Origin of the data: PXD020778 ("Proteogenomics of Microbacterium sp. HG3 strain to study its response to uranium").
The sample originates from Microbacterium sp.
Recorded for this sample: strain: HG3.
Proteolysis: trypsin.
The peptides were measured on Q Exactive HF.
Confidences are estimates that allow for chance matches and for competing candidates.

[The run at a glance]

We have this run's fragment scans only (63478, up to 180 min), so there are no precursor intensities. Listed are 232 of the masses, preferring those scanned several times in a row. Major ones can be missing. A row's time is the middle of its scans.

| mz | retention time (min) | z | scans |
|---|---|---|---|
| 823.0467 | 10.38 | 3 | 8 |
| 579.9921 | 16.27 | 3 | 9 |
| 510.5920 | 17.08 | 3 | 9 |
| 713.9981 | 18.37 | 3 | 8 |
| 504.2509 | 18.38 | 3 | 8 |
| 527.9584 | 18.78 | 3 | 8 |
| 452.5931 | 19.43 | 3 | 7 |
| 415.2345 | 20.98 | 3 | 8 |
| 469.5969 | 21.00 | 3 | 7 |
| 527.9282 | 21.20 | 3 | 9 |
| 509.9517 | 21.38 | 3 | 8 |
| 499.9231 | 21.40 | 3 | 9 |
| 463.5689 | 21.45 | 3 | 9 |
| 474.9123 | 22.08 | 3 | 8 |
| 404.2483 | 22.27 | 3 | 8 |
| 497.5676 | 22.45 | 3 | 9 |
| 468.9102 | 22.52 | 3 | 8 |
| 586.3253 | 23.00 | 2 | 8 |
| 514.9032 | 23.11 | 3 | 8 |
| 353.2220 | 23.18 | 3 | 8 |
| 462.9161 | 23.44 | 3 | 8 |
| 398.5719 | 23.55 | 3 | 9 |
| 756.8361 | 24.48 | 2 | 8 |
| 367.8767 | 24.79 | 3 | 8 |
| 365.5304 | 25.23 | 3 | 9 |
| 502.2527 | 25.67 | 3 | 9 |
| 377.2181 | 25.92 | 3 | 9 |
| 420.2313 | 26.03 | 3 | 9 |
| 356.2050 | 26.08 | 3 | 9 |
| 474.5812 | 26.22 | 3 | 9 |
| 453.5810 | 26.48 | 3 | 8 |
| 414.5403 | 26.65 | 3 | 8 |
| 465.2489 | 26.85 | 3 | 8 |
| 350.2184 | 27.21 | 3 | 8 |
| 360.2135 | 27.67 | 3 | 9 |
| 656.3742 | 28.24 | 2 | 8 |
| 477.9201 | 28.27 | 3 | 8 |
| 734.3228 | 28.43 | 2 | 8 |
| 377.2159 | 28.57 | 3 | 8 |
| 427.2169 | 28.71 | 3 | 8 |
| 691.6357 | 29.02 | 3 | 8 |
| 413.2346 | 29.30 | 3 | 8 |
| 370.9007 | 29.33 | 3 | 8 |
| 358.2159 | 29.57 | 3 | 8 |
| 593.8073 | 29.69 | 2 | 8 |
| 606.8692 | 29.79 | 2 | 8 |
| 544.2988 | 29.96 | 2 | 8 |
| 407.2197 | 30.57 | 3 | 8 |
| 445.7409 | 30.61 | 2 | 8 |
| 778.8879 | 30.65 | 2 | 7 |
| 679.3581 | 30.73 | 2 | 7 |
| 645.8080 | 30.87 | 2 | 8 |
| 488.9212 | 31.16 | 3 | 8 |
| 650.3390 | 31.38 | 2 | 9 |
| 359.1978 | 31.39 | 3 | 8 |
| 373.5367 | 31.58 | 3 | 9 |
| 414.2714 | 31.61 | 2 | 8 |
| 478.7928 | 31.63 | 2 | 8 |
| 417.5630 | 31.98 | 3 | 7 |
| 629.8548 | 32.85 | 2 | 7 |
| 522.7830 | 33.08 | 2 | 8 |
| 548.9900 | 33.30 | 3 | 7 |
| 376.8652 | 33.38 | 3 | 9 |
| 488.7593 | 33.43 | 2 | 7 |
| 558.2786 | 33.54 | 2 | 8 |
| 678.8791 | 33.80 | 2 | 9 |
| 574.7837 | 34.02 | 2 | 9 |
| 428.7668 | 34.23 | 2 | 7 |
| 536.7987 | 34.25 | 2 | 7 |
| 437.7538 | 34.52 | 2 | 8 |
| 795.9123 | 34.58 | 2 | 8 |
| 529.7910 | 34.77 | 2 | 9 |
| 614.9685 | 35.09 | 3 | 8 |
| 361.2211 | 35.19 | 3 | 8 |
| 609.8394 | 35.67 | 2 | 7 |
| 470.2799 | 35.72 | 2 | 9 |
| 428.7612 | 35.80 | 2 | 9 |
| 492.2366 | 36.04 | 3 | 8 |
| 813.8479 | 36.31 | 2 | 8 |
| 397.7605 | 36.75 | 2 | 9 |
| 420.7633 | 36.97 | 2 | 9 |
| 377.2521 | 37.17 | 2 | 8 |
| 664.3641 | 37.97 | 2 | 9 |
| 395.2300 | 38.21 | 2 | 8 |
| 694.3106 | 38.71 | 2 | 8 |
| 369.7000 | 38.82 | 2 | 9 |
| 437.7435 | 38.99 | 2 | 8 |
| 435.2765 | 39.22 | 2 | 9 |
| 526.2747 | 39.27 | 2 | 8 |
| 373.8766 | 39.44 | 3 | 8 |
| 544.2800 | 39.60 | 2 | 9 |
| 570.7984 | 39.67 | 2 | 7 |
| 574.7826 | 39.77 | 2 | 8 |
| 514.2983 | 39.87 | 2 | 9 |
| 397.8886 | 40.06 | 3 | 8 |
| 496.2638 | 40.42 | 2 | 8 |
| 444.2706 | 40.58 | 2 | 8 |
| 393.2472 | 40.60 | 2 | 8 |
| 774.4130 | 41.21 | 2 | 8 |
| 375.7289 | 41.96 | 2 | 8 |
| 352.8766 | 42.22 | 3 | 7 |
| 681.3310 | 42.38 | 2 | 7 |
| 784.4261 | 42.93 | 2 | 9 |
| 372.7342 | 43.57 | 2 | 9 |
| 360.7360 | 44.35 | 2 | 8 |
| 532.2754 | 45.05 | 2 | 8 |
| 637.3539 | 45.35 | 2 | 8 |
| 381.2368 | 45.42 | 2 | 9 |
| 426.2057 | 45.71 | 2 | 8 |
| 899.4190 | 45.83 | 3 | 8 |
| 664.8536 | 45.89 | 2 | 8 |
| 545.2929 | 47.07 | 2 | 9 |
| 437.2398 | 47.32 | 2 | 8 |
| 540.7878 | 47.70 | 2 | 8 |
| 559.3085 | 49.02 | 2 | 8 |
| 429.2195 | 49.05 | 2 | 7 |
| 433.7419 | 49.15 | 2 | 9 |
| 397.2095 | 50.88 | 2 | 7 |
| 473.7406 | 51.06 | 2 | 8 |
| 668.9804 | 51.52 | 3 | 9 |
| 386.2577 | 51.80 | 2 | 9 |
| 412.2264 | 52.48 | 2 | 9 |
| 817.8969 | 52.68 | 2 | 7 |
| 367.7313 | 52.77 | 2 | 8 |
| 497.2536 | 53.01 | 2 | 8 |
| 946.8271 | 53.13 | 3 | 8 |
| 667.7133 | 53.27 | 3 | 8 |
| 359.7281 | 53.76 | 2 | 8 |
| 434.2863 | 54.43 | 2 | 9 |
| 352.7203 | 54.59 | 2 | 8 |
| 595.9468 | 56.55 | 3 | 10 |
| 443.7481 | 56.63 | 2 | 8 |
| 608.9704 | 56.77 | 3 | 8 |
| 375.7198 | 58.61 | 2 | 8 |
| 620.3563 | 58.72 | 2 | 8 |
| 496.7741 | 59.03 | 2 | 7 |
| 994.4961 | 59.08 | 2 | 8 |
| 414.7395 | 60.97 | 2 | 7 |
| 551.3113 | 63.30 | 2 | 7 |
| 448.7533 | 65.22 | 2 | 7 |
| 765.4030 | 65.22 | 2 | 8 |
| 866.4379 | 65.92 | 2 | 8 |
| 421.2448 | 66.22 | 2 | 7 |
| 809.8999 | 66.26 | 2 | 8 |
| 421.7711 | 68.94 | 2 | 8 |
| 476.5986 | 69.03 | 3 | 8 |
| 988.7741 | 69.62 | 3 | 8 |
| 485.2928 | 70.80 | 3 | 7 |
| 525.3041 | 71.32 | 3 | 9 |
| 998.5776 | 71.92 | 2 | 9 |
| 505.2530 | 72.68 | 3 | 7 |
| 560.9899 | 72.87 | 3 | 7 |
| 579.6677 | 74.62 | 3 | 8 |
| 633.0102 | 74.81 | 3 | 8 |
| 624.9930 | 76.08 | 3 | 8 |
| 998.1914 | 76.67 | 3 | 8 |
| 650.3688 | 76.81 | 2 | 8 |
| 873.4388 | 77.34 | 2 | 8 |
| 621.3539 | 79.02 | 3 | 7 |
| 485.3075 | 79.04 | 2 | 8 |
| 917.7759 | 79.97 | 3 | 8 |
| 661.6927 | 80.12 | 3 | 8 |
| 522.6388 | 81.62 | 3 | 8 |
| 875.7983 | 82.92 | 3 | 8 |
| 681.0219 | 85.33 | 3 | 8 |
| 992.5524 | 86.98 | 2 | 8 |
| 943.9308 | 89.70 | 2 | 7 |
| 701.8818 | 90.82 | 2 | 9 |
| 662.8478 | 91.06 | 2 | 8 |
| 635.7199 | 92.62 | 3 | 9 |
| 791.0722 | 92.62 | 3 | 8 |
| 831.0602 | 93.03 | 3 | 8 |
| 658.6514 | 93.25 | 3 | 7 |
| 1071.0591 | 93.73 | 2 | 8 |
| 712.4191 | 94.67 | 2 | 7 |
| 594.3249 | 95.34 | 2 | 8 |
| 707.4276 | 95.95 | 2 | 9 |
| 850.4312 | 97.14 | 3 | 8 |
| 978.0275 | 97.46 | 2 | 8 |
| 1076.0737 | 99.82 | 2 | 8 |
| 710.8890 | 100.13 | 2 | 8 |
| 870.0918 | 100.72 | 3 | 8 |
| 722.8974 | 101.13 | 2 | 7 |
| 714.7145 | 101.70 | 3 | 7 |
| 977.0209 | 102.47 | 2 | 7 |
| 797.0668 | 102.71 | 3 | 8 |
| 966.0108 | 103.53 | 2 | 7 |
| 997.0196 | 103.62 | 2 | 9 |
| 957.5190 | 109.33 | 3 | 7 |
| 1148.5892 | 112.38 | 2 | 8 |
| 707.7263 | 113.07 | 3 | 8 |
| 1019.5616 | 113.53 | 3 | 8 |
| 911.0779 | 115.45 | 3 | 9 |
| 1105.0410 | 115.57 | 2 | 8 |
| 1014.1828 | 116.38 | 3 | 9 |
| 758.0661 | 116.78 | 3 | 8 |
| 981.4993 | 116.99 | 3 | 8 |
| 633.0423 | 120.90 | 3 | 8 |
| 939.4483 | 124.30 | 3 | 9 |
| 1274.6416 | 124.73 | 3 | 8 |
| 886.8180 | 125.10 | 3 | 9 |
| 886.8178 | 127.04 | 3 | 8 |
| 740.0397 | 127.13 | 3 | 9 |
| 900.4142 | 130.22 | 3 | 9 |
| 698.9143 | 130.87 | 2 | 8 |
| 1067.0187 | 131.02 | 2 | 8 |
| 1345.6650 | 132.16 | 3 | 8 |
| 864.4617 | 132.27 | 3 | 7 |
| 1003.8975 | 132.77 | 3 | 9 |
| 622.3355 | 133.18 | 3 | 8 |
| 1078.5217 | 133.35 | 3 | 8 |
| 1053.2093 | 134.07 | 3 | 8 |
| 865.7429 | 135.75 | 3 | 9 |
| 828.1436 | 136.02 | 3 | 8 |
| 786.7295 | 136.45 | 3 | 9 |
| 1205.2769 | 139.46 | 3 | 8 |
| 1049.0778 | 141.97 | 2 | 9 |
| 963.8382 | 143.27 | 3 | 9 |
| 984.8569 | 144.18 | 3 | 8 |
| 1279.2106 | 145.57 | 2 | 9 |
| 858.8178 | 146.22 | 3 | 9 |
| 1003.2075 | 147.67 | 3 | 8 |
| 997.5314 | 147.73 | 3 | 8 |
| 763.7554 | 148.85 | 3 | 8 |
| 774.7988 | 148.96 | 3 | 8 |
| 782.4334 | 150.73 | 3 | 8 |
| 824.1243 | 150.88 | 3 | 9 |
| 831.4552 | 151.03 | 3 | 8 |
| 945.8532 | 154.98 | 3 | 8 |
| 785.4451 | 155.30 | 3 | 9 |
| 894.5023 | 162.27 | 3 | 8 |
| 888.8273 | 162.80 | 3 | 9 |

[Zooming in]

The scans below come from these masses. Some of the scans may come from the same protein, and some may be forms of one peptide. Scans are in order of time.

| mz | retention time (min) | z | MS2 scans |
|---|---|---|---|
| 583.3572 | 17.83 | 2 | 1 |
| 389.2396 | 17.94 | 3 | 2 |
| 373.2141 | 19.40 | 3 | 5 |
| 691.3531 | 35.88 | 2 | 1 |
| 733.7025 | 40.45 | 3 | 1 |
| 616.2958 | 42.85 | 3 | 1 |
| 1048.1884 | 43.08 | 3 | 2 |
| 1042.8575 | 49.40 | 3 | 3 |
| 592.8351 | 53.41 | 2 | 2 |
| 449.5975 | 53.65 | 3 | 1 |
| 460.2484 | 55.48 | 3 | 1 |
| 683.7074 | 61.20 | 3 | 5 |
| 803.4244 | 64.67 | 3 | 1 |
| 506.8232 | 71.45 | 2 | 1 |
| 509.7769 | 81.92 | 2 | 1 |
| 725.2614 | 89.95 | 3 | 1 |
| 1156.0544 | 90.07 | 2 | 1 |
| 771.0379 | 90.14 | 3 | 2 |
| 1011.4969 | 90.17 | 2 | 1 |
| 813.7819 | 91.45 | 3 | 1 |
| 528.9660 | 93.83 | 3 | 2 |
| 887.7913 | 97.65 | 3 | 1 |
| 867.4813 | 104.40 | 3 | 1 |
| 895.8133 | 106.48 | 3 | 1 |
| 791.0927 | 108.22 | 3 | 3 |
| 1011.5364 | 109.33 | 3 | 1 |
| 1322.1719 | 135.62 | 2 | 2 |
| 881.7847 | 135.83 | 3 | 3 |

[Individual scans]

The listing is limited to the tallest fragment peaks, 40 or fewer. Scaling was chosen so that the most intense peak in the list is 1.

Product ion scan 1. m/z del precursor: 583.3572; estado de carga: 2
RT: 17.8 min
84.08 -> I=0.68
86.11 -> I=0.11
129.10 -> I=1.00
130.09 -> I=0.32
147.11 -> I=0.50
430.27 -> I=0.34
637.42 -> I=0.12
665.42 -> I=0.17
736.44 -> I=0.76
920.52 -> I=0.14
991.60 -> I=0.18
Peptide matches:
1) RLAPGAVAPSVK	0.90
Peak annotations:
- y(1)-18, 129.10
- b(8), 736.44
- imm(K-17), 84.08
- y(1), 147.11
- y(4), 430.27
- y(1)-17, 130.09
- y(11)-18, 991.60
- b(7), 665.42
- b(10), 920.52
- a(7), 637.42

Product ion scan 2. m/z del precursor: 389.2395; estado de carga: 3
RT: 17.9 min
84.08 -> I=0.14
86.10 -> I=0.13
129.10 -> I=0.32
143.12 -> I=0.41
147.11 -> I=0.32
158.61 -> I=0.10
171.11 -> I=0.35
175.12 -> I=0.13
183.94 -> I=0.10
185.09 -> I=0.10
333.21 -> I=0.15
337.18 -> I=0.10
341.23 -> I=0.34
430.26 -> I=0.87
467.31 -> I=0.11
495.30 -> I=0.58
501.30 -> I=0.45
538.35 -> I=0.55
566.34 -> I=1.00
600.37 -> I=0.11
Peptide matches:
1) RLAPGAVAPSVK	0.99
Peak annotations:
- b(6), 566.34
- y(4), 430.26
- b(5), 495.30
- a(6), 538.35
- y(5), 501.30
- internal AV-28, 143.12
- internal AV, 171.11
- b(3), 341.23
- y(1), 147.11
- y(1)-18, 129.10
- y(3), 333.21
- imm(K-17), 84.08
- imm(L/I), 86.10
- a(5), 467.31
- y(6), 600.37
- internal PS, 185.09

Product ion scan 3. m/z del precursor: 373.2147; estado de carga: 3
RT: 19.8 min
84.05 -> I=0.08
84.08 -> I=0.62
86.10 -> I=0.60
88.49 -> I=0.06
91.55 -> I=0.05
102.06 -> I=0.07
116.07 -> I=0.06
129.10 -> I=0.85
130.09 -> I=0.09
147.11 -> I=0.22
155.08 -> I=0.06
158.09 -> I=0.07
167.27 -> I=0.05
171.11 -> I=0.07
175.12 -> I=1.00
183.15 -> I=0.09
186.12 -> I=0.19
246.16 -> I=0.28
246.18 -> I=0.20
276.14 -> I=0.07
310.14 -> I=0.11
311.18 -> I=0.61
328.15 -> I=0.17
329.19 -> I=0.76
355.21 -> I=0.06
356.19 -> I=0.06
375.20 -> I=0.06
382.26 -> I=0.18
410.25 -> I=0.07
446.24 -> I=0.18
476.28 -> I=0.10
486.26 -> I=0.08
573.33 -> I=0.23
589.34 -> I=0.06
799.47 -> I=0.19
Peptide matches:
1) M(+15.99)KIGVPTEVK	0.99
Protein: Alanine dehydrogenase (ald, A0AAJ5V9D9, Microbacterium maritypicum)
Peak annotations:
- y(1)-18, 129.10
- imm(K-17), 84.08
- imm(L/I), 86.10
- y(5), 573.33
- y(1), 147.11
- y(2), 246.18
- b(4), 446.24
- internal PTE, 328.15
- internal PTE-18, 310.14
- y(4), 476.28
- y(1)-17, 130.09
- imm(E-18), 84.05
- b(9)^2+, 486.26
- imm(E), 102.06
- b(2), 276.14

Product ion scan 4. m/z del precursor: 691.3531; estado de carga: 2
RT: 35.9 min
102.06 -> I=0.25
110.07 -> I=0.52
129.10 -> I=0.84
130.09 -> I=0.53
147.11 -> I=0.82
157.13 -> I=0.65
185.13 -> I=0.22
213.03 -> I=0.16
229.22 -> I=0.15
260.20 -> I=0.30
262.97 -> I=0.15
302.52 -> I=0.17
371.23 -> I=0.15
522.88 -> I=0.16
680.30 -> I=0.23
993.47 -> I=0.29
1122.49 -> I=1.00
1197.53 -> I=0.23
Peptide matches:
1) ASSRYDIAEELK	0.90
Protein: Alanine dehydrogenase (ald, A0AAJ5V9D9, Microbacterium maritypicum)
Peak annotations:
- y(1)-18, 129.10
- y(1), 147.11
- internal IA-28, 157.13
- y(1)-17, 130.09
- y(2), 260.20
- b(9), 993.47
- imm(E), 102.06
- b(6), 680.30
- internal IA, 185.13
- y(3)-18, 371.23

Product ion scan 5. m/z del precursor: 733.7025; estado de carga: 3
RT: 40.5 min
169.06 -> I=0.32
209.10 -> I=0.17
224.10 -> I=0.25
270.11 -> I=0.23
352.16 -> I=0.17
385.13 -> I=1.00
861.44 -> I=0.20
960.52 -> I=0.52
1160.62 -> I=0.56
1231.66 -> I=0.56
Peptide matches:
1) EGTDLTDVHASIVVERDSQK	0.60
Protein: GTPase Era (era, A0AAD4A0A9, Microbacterium maritypicum), if the peptide is right
Peak annotations:
- b(4)-18, 385.13
- y(11), 1231.66
- y(10), 1160.62
- y(8), 960.52
- b(2)-18, 169.06
- b(3)-18, 270.11
- y(7), 861.44
- internal HA, 209.10
- internal DVH, 352.16

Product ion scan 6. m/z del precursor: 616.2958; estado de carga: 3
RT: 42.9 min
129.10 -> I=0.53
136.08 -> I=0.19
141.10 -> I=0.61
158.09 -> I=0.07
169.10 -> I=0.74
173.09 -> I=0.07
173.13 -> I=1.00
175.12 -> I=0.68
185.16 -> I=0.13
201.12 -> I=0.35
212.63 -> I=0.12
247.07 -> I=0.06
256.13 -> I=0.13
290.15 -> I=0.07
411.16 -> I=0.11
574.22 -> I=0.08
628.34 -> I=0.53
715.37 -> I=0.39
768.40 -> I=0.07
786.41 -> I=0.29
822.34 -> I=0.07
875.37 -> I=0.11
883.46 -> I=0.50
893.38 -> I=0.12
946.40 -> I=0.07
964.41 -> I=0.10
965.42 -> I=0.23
Peptide matches: none found

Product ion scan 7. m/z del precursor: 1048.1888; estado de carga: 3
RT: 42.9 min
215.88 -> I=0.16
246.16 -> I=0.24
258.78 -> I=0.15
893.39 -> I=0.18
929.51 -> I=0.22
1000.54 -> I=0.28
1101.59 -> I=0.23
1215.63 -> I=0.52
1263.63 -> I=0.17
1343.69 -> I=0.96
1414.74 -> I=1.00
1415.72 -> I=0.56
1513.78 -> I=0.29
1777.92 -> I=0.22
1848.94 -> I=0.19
Peptide matches:
1) IM(+15.99)ELHHDKHHATYVAGANTALEQLAEAR	0.90
Peak annotations:
- y(14), 1414.74
- y(13), 1343.69
- y(11), 1215.63
- y(15), 1513.78
- y(9), 1000.54
- y(2), 246.16
- y(10), 1101.59
- y(17), 1777.92
- y(8), 929.51
- y(18), 1848.94

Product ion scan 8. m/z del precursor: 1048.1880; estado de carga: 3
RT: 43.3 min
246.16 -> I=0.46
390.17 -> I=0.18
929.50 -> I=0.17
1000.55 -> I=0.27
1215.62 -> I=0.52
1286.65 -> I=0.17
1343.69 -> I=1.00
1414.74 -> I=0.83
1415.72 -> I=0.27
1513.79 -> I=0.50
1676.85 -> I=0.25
Same precursor as scan 7 and at about the same time. The peaks in common include that scan's y(2), y(8), y(9), y(11), y(13), y(14) and y(15).
Peptide matches:
1) IM(+15.99)ELHHDKHHATYVAGANTALEQLAEAR	0.90
Peak annotations:
- y(13), 1343.69
- y(14), 1414.74
- y(11), 1215.62
- y(15), 1513.79
- y(2), 246.16
- y(9), 1000.55
- y(16), 1676.85
- b(3), 390.17
- y(12), 1286.65
- y(8), 929.50

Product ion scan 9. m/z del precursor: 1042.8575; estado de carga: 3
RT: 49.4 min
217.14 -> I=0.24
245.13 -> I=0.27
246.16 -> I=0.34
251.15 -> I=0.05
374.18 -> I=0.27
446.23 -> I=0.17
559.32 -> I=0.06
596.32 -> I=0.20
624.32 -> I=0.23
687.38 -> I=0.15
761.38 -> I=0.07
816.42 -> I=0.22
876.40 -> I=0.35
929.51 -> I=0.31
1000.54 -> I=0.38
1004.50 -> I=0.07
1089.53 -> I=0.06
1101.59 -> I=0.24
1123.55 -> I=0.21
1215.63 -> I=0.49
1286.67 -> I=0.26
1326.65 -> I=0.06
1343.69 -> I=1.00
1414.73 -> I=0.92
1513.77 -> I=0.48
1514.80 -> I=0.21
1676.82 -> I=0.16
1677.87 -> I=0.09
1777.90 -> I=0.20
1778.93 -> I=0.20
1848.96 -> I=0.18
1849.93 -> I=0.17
Against scan 8, this peptide measures about 15.99 Da lighter. Recurring here: that scan's y(2), y(8), y(9), y(11), y(12), y(13) and y(14). Shifted by that mass: that scan's b(3) to 374.18.
Peptide matches:
1) IMELHHDKHHATYVAGANTALEQLAEAR	0.99
Peak annotations:
- y(13), 1343.69
- y(14), 1414.73
- y(11), 1215.63
- y(9), 1000.54
- b(7), 876.40
- y(2), 246.16
- y(8), 929.51
- b(3), 374.18
- b(2), 245.13
- y(12), 1286.67
- a(2), 217.14
- y(10), 1101.59
- b(5), 624.32
- y(7), 816.42
- b(9)-18, 1123.55
- y(17), 1777.90
- a(5), 596.32
- y(18), 1848.96
- y(4), 446.23
- y(6), 687.38
- b(6), 761.38
- b(8), 1004.50
- y(13)-17, 1326.65
- y(5), 559.32
- internal LH, 251.15

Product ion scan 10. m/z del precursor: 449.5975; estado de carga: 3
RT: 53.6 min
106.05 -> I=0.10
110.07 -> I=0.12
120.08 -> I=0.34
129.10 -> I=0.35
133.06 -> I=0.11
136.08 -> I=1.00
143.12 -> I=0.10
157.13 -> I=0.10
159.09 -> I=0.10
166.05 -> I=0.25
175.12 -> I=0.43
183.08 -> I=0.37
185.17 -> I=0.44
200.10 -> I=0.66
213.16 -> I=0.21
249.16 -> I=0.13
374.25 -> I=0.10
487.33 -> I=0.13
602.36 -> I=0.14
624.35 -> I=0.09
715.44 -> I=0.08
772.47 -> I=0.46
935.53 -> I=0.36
Peptide matches:
1) AQVLYGLDLAKR	0.99
Protein: DNA primase (dnaG, A0ACD4BBE6, Microbacterium maritypicum)
Peak annotations:
- imm(Y), 136.08
- b(2), 200.10
- y(7), 772.47
- internal VL-28, 185.17
- y(1), 175.12
- b(2)-17, 183.08
- y(8), 935.53
- internal VL, 213.16
- y(5), 602.36
- y(4), 487.33
- y(3), 374.25
- y(6), 715.44

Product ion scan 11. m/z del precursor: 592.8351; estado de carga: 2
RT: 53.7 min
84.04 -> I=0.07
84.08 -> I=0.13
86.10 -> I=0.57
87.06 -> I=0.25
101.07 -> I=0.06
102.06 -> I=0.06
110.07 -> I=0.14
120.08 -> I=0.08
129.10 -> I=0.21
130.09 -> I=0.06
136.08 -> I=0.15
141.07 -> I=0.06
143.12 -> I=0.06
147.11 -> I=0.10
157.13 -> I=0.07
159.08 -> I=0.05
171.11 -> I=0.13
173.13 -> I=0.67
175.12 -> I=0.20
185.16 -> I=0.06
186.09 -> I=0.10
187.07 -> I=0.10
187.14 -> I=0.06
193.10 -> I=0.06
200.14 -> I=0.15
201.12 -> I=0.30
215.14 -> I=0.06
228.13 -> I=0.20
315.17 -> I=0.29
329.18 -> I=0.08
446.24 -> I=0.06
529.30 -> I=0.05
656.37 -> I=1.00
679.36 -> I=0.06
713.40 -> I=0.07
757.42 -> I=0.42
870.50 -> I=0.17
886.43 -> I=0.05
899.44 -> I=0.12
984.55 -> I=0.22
Peptide matches:
1) SLNLTPIAAER	0.99
Peak annotations:
- y(6), 656.37
- a(2), 173.13
- imm(L/I), 86.10
- y(7), 757.42
- b(2), 201.12
- b(3), 315.17
- imm(N), 87.06
- y(9), 984.55
- internal LN, 228.13
- y(1), 175.12
- y(8), 870.50
- internal LN-28, 200.14
- internal NLT, 329.18
- imm(E-18), 84.04
- internal LT, 215.14
- imm(E), 102.06
- internal LT-28, 187.14
- y(4), 446.24
- b(5), 529.30

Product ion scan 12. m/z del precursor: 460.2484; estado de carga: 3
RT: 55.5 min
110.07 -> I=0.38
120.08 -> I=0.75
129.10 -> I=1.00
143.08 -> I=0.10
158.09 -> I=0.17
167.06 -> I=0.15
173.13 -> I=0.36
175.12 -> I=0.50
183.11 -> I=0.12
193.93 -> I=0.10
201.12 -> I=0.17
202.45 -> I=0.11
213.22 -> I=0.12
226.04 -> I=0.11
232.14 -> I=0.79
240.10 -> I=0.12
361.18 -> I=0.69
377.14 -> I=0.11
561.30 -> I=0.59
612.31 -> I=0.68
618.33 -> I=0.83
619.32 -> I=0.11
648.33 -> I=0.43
Peptide matches:
1) KLGGFDLSTVEGR	0.99
Protein: DNA primase (dnaG, A0ACD4BBE6, Microbacterium maritypicum)
Peak annotations:
- b(6), 618.33
- y(2), 232.14
- imm(F), 120.08
- y(3), 361.18
- y(5), 561.30
- y(1), 175.12
- y(6), 648.33
- internal LS-28, 173.13
- y(1)-17, 158.09
- internal LS, 201.12
- internal LS-18, 183.11
- internal GGFD, 377.14

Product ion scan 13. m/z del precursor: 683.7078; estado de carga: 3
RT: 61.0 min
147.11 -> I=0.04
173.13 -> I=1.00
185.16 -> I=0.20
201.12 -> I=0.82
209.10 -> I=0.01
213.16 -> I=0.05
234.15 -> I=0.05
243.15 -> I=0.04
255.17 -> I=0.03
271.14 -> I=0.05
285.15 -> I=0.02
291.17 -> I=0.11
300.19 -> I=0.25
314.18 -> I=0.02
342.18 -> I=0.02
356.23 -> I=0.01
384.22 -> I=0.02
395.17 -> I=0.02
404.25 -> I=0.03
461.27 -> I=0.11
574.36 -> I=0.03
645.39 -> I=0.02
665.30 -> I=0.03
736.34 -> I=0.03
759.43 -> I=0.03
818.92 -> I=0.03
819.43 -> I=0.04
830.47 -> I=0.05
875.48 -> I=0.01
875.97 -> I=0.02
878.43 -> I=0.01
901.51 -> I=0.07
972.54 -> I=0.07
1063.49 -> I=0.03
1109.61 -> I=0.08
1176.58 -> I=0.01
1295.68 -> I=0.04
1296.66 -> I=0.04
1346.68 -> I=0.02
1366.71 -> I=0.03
Peptide matches:
1) TVVIGGGVAGEHAAANALGLGSK	0.99
Protein: Alanine dehydrogenase (ald, A0AAJ5V9D9, Microbacterium maritypicum)
Peak annotations:
- a(2), 173.13
- b(2), 201.12
- b(3), 300.19
- internal VI-28, 185.16
- y(3), 291.17
- y(5), 461.27
- y(12), 1109.61
- y(11), 972.54
- y(10), 901.51
- y(2), 234.15
- internal GGGV, 271.14
- internal VI, 213.16
- y(9), 830.47
- y(1), 147.11
- y(19)^2+ 13C, 819.43
- y(14), 1295.68
- y(8), 759.43
- y(4), 404.25
- y(15), 1366.71
- y(6), 574.36
- y(19)^2+, 818.92
- y(7), 645.39
- internal AGEH, 395.17
- internal IGGG, 285.15
- internal HA, 209.10

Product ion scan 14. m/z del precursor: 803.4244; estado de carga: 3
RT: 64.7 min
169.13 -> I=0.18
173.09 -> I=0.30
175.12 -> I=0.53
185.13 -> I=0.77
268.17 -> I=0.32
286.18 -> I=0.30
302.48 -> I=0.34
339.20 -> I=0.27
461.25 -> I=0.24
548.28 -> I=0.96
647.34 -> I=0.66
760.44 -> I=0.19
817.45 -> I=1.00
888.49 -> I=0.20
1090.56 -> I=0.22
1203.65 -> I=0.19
Peptide matches:
1) ALTAQGFTREELSNAGLVSTGQR with an M+2 precursor	0.70
2) ALTAQGFTREELSN(+0.98)AGLVSTGQR with an M+1 precursor	0.15
Deamidation and a 13C precursor both add about 1 Da.
Protein: DNA primase (dnaG, A0ACD4BBE6, Microbacterium maritypicum)
Peak annotations under the best match:
- y(8), 817.45
- y(5), 548.28
- b(2), 185.13
- y(6), 647.34
- y(1), 175.12
- b(3)-18, 268.17
- b(3), 286.18
- internal TA, 173.09
- b(4)-18, 339.20
- y(4), 461.25
- y(9), 888.49
- y(7), 760.44

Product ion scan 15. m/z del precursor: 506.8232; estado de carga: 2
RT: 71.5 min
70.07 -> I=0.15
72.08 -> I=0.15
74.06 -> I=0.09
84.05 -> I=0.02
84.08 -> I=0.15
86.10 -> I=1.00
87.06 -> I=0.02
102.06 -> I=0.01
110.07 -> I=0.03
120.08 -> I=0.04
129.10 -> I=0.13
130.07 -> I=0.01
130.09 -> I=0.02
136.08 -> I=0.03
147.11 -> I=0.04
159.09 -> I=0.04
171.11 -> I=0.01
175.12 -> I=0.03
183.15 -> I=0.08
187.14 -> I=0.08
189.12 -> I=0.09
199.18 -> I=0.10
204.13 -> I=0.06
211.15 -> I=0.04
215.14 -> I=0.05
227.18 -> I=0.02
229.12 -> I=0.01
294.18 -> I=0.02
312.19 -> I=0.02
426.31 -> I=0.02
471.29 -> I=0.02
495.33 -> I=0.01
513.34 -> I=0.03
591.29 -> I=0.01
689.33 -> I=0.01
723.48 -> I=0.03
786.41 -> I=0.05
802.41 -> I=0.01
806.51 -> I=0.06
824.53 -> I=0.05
Peptide matches:
1) KIALSPLTLG	0.90
Peak annotations:
- imm(L/I), 86.10
- imm(K-17), 84.08
- imm(P), 70.07
- y(2), 189.12
- imm(T), 74.06
- internal LT-28, 187.14
- internal PL-28, 183.15
- b(8)-18, 806.51
- b(8), 824.53
- internal LT, 215.14
- internal PL, 211.15
- b(5), 513.34
- b(7), 723.48
- internal PLT-18, 294.18
- b(4), 426.31
- internal PLT, 312.19
- y(2)-18, 171.11
- b(5)-18, 495.33

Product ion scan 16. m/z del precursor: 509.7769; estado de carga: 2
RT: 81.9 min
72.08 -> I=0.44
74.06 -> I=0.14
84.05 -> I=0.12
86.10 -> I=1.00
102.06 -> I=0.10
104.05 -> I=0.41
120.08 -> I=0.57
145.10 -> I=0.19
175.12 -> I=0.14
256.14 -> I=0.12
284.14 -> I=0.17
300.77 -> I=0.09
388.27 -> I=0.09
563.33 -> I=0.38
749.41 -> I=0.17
Peptide matches:
1) TAPWGALFR	0.90
Protein: DUF4395 domain-containing protein (MLI01_29910, A0A4Y4B962, Microbacterium maritypicum)
Peak annotations:
- imm(L/I), 86.10
- imm(F), 120.08
- y(5), 563.33
- a(2), 145.10
- y(6), 749.41
- internal PW, 284.14
- y(1), 175.12
- a(1), 74.06
- internal PW-28, 256.14

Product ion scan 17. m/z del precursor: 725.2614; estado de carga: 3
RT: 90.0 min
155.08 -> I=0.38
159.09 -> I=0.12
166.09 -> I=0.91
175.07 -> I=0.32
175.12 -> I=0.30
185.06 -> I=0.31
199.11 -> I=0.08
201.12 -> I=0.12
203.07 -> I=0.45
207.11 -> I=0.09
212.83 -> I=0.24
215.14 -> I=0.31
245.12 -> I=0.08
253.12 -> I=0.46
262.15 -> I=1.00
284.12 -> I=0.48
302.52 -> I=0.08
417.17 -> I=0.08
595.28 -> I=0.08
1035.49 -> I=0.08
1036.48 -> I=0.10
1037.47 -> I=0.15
Peptide matches: unknown

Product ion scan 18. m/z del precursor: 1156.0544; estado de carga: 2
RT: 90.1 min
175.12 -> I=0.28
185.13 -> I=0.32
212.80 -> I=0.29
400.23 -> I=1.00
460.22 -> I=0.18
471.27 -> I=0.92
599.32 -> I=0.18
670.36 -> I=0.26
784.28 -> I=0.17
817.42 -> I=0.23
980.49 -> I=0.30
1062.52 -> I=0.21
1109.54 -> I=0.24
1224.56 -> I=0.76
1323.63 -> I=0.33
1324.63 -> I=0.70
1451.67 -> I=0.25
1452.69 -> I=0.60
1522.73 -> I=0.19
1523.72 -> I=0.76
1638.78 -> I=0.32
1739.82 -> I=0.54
Peptide matches:
1) ALLSGMTDAQVDEYFAQAPQR	0.99
Protein: IclR family transcriptional regulator (F6W70_14975, A0AAD3X1U8, Microbacterium maritypicum)
Peak annotations:
- y(3), 400.23
- y(4), 471.27
- y(10), 1224.56
- y(11), 1323.63
- b(2), 185.13
- y(8), 980.49
- y(1), 175.12
- y(6), 670.36
- y(12), 1451.67
- y(9), 1109.54
- y(7), 817.42
- y(13), 1522.73
- y(5), 599.32

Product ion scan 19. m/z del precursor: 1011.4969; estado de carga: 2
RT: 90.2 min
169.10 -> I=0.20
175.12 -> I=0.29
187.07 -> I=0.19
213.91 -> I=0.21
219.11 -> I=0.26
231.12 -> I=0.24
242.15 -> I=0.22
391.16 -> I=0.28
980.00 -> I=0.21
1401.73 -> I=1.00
Peptide matches:
1) MVFQDPFASLNPYHSIR	0.60
Protein: ABC transporter ATP-binding protein (F6W70_11465, A0AAD3X0D9, Microbacterium maritypicum), if the peptide is right
Peak annotations:
- y(12), 1401.73
- y(1), 175.12
- internal FQD, 391.16
- internal FA, 219.11
- b(2), 231.12

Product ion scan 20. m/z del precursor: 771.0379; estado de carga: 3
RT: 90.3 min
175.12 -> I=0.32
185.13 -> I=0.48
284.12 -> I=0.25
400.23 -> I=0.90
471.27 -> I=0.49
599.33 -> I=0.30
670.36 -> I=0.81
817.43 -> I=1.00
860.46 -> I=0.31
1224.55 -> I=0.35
The same neutral mass as scan 18, at another charge and at about the same time. Recurring here: scan 18's b(2), y(1), y(3), y(4), y(5), y(6), y(7) and y(10).
Peptide matches:
1) ALLSGMTDAQVDEYFAQAPQR	0.90
Protein: IclR family transcriptional regulator (F6W70_14975, A0AAD3X1U8, Microbacterium maritypicum)
Peak annotations:
- y(7), 817.43
- y(3), 400.23
- y(6), 670.36
- y(4), 471.27
- b(2), 185.13
- y(10), 1224.55
- y(1), 175.12
- y(5), 599.33

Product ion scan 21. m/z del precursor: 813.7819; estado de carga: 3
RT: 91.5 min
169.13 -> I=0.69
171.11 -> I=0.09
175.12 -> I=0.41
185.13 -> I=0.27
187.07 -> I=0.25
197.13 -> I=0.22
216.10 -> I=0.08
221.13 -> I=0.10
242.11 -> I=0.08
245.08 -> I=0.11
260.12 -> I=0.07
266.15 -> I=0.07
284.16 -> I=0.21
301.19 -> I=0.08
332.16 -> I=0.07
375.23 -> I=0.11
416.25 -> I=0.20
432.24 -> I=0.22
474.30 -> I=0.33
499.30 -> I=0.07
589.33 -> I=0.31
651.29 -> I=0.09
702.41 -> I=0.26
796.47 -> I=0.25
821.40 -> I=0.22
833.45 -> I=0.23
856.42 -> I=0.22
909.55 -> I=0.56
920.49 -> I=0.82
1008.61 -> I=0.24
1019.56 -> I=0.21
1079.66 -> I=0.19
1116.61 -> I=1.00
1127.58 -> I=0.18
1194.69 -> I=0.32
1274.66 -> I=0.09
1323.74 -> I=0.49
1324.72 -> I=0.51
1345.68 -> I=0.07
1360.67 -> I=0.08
Peptide matches:
1) ALASRPSLLVADEPVSMLDVSIR	0.99
Protein: ABC transporter ATP-binding protein (F6W70_11465, A0AAD3X0D9, Microbacterium maritypicum)
Peak annotations:
- y(10), 1116.61
- y(8), 920.49
- internal PV-28, 169.13
- b(9), 909.55
- b(13), 1323.74
- y(1), 175.12
- y(4), 474.30
- b(12), 1194.69
- y(5), 589.33
- b(2), 185.13
- y(6), 702.41
- internal AD, 187.07
- b(8), 796.47
- b(10), 1008.61
- y(7), 833.45
- internal PV, 197.13
- y(9), 1019.56
- internal PVS, 284.16
- b(11), 1079.66
- internal DE, 245.08
- y(3), 375.23
- internal VA, 171.11
- y(12), 1360.67
- b(5), 499.30
- internal PVS-18, 266.15

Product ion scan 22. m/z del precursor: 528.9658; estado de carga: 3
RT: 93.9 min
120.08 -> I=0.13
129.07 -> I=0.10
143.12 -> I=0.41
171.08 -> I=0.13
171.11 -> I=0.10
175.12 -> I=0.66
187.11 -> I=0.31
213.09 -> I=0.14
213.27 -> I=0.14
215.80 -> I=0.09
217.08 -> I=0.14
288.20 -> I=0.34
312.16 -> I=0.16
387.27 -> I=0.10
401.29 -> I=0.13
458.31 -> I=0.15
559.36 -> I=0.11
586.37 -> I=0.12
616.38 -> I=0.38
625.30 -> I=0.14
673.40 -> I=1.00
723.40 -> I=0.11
Peptide matches:
1) MPDVLSVGLGGGTIIR	0.90
Protein: Hydantoinase/oxoprolinase family protein (F6W70_11220, A0AAD3X1Y2, Microbacterium maritypicum)
Peak annotations:
- y(7), 673.40
- y(1), 175.12
- internal GL-28, 143.12
- y(6), 616.38
- y(2), 288.20
- internal SV, 187.11
- internal PDV, 312.16
- b(6)-18, 625.30
- internal PD, 213.09
- y(3), 401.29
- y(5), 559.36
- internal GL, 171.11

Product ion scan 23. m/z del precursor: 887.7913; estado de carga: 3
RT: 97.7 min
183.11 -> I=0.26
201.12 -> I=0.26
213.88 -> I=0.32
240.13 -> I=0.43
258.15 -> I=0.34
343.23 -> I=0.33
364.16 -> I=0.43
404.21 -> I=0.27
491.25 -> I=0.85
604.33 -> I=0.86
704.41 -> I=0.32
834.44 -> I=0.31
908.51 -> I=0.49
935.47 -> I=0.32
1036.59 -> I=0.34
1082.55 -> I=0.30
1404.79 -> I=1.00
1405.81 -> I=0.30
Peptide matches:
1) AGVGADKPLVLGAADDEFTMVLSGAEK	0.60
Peak annotations:
- y(6), 604.33
- y(5), 491.25
- b(10), 908.51
- y(2)-18, 258.15
- y(8), 834.44
- y(10), 1082.55
- y(4), 404.21
- internal LS, 201.12
- internal LS-18, 183.11

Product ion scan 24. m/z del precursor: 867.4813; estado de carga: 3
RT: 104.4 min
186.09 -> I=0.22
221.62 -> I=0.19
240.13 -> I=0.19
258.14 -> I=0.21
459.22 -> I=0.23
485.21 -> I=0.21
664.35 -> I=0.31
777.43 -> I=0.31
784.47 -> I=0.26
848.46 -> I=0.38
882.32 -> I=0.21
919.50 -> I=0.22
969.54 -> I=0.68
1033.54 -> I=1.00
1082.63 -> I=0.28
Peptide matches:
1) IGSLGLLERENATVLNAALM(+15.99)QTLR with an M+1 precursor	0.85
Protein: Hydantoinase/oxoprolinase family protein (F6W70_11220, A0AAD3X1Y2, Microbacterium maritypicum)
Peak annotations:
- y(9), 1033.54
- y(9)-64, 969.54
- y(7), 848.46
- y(6), 777.43
- y(5), 664.35
- y(10)-64, 1082.63
- internal NA, 186.09
- y(8), 919.50
- b(3), 258.14
- b(3)-18, 240.13

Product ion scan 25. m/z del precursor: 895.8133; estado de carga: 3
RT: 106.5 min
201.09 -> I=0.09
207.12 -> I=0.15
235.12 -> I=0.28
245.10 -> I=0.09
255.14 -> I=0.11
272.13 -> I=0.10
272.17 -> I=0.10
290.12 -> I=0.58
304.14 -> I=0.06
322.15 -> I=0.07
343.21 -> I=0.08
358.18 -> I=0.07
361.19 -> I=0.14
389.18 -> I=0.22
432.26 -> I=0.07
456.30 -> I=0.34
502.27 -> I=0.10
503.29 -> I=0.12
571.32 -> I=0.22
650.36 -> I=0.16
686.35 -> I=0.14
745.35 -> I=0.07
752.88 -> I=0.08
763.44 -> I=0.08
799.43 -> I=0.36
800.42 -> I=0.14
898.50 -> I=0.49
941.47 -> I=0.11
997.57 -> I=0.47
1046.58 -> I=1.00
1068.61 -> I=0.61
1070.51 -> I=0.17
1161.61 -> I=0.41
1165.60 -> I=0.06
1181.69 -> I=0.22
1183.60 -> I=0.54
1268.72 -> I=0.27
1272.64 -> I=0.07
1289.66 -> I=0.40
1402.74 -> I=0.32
Peptide matches:
1) EAALEGVRDELPHSIAVVIDDIAPR	0.99
Protein: GTPase Era (era, A0AAD4A0A9, Microbacterium maritypicum)
Peak annotations:
- y(10), 1068.61
- b(11), 1183.60
- y(8), 898.50
- y(9), 997.57
- y(7), 799.43
- y(4), 456.30
- internal PH, 235.12
- y(12), 1268.72
- y(5), 571.32
- y(11), 1181.69
- b(10), 1070.51
- internal PH-28, 207.12
- y(6), 686.35
- b(15)-18^2+, 800.42
- y(2)-17, 255.14
- b(9), 941.47
- y(2), 272.17
- b(3), 272.13
- b(2), 201.09
- y(3), 343.21
- b(14)^2+, 752.88
- internal PHS, 322.15
- b(11)-18, 1165.60
- internal PHS-18, 304.14

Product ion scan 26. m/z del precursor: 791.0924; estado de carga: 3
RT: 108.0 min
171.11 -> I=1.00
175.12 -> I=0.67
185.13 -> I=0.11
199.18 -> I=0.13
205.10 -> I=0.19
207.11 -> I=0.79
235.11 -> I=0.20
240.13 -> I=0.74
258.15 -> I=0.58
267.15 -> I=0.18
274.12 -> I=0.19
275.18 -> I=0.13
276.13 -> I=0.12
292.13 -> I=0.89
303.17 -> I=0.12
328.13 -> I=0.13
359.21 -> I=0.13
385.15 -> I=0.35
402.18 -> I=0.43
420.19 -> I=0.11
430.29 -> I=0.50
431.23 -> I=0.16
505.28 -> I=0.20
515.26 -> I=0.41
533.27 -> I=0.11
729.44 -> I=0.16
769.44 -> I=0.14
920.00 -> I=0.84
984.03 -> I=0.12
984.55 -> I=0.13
Peptide matches:
1) GLSFGAPTEGEVELAALIADRVR	0.90
Protein: Glutamate-1-semialdehyde 2,1-aminomutase (NMQ05_16285, A0ACD4B5E0, Microbacterium maritypicum)
Peak annotations:
- b(2), 171.11
- internal SFG, 292.13
- y(17)^2+, 920.00
- internal SF-28, 207.11
- b(3)-18, 240.13
- y(1), 175.12
- b(3), 258.15
- y(3), 430.29
- b(6)-18, 515.26
- internal SF, 235.11
- a(6), 505.28
- internal FG, 205.10
- internal SFG-18, 274.12
- y(6), 729.44
- y(19)^2+, 984.03
- internal FGA, 276.13
- b(6), 533.27
- internal LA, 185.13

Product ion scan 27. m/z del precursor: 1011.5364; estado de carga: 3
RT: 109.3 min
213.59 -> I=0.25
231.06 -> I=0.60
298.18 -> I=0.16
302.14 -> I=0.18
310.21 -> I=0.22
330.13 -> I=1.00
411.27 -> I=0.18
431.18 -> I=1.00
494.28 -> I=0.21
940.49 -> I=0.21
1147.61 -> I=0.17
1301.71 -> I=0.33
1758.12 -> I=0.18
Peptide matches:
1) DDVTPVLTGVQLEVSGQTLSLVATDRYR	0.60
Peak annotations:
- b(3), 330.13
- b(4), 431.18
- b(2), 231.06
- y(24)^2+, 1301.71
- internal PVL, 310.21
- y(3), 494.28
- a(3), 302.14
- internal VTP, 298.18

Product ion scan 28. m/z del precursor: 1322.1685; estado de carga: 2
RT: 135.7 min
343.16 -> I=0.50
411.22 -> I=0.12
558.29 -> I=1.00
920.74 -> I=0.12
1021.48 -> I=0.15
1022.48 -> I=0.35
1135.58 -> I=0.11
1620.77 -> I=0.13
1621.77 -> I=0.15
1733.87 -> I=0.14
Peptide matches:
1) LNDLVEQVLGDVDVIGFC(+57.02)VPANEK	0.60
Protein: GTPase Era (era, A0AAD4A0A9, Microbacterium maritypicum), if the peptide is right
Peak annotations:
- y(5), 558.29
- b(3), 343.16
- y(9), 1021.48

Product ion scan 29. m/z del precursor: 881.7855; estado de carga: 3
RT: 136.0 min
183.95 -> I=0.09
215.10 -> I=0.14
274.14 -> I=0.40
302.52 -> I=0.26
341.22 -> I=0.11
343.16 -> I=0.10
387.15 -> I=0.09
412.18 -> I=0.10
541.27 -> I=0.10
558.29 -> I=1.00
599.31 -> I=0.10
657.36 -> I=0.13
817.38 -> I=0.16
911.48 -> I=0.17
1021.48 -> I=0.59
Peptide matches:
1) LNDLVEQVLGDVDVIGFC(+57.02)VPANEK	0.90
Protein: GTPase Era (era, A0AAD4A0A9, Microbacterium maritypicum)
Peak annotations:
- y(5), 558.29
- y(9), 1021.48
- b(8), 911.48
- y(7), 817.38
- internal DV, 215.10
- y(6), 657.36
- internal PANE, 412.18
- b(3), 343.16
- internal GDVD, 387.15

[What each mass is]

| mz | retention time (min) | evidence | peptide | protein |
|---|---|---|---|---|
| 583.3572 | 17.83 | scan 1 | RLAPGAVAPSVK | - |
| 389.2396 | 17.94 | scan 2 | RLAPGAVAPSVK | - |
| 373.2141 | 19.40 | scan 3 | M(+15.99)KIGVPTEVK | ald |
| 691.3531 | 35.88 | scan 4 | ASSRYDIAEELK | ald |
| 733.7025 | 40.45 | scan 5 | EGTDLTDVHASIVVERDSQK (uncertain) | era, if the peptide is right |
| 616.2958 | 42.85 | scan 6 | no label | - |
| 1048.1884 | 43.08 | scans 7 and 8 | IM(+15.99)ELHHDKHHATYVAGANTALEQLAEAR | - |
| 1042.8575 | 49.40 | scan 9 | IMELHHDKHHATYVAGANTALEQLAEAR | - |
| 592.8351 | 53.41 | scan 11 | SLNLTPIAAER | - |
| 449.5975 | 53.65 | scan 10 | AQVLYGLDLAKR | dnaG |
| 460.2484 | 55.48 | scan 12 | KLGGFDLSTVEGR | dnaG |
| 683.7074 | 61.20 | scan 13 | TVVIGGGVAGEHAAANALGLGSK | ald |
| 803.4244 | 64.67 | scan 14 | ALTAQGFTREELSNAGLVSTGQR with an M+2 precursor (uncertain) | dnaG |
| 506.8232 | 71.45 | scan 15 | KIALSPLTLG | - |
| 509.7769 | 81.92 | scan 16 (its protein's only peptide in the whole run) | TAPWGALFR | DUF4395 domain-containing protein (A0A4Y4B962) (rests on one peptide) |
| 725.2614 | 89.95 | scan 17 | no label | - |
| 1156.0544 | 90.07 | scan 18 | ALLSGMTDAQVDEYFAQAPQR | IclR family transcriptional regulator (A0AAD3X1U8) |
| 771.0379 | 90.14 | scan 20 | ALLSGMTDAQVDEYFAQAPQR | IclR family transcriptional regulator (A0AAD3X1U8) |
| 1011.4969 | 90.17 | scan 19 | MVFQDPFASLNPYHSIR (uncertain) | ABC transporter ATP-binding protein (A0AAD3X0D9), if the peptide is right |
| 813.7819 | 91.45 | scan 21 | ALASRPSLLVADEPVSMLDVSIR | ABC transporter ATP-binding protein (A0AAD3X0D9) |
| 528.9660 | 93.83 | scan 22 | MPDVLSVGLGGGTIIR | Hydantoinase/oxoprolinase family protein (A0AAD3X1Y2) |
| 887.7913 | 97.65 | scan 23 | AGVGADKPLVLGAADDEFTMVLSGAEK (uncertain) | - |
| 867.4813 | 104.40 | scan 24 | IGSLGLLERENATVLNAALM(+15.99)QTLR with an M+1 precursor | Hydantoinase/oxoprolinase family protein (A0AAD3X1Y2) |
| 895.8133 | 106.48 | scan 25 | EAALEGVRDELPHSIAVVIDDIAPR | era |
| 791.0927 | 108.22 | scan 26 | GLSFGAPTEGEVELAALIADRVR | Glutamate-1-semialdehyde 2,1-aminomutase (A0ACD4B5E0) |
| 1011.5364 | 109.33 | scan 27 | DDVTPVLTGVQLEVSGQTLSLVATDRYR (uncertain) | - |
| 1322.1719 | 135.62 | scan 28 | LNDLVEQVLGDVDVIGFC(+57.02)VPANEK (uncertain) | era, if the peptide is right |
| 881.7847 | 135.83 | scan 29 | LNDLVEQVLGDVDVIGFC(+57.02)VPANEK | era |

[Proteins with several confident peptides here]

- Scans 3, 4 and 13: 3 peptides of Alanine dehydrogenase (ald, A0AAJ5V9D9, Microbacterium maritypicum). These scans cover residues 1-10, 171-193 and 219-230 of its 364 residues.
- Scans 10, 12 and 14: 3 peptides of DNA primase (dnaG, A0ACD4BBE6, Microbacterium maritypicum). These scans cover residues 169-191, 241-252 and 380-392 of its 619 residues.
- Scans 22 and 24: 2 peptides of Hydantoinase/oxoprolinase family protein (F6W70_11220, A0AAD3X1Y2, Microbacterium maritypicum). These scans cover residues 186-209 and 309-324 of its 516 residues.
- Scans 25 and 29: 2 peptides of GTPase Era (era, A0AAD4A0A9, Microbacterium maritypicum). These scans cover residues 82-105 and 206-230 of its 304 residues. Scans 5 and 28 may belong here too.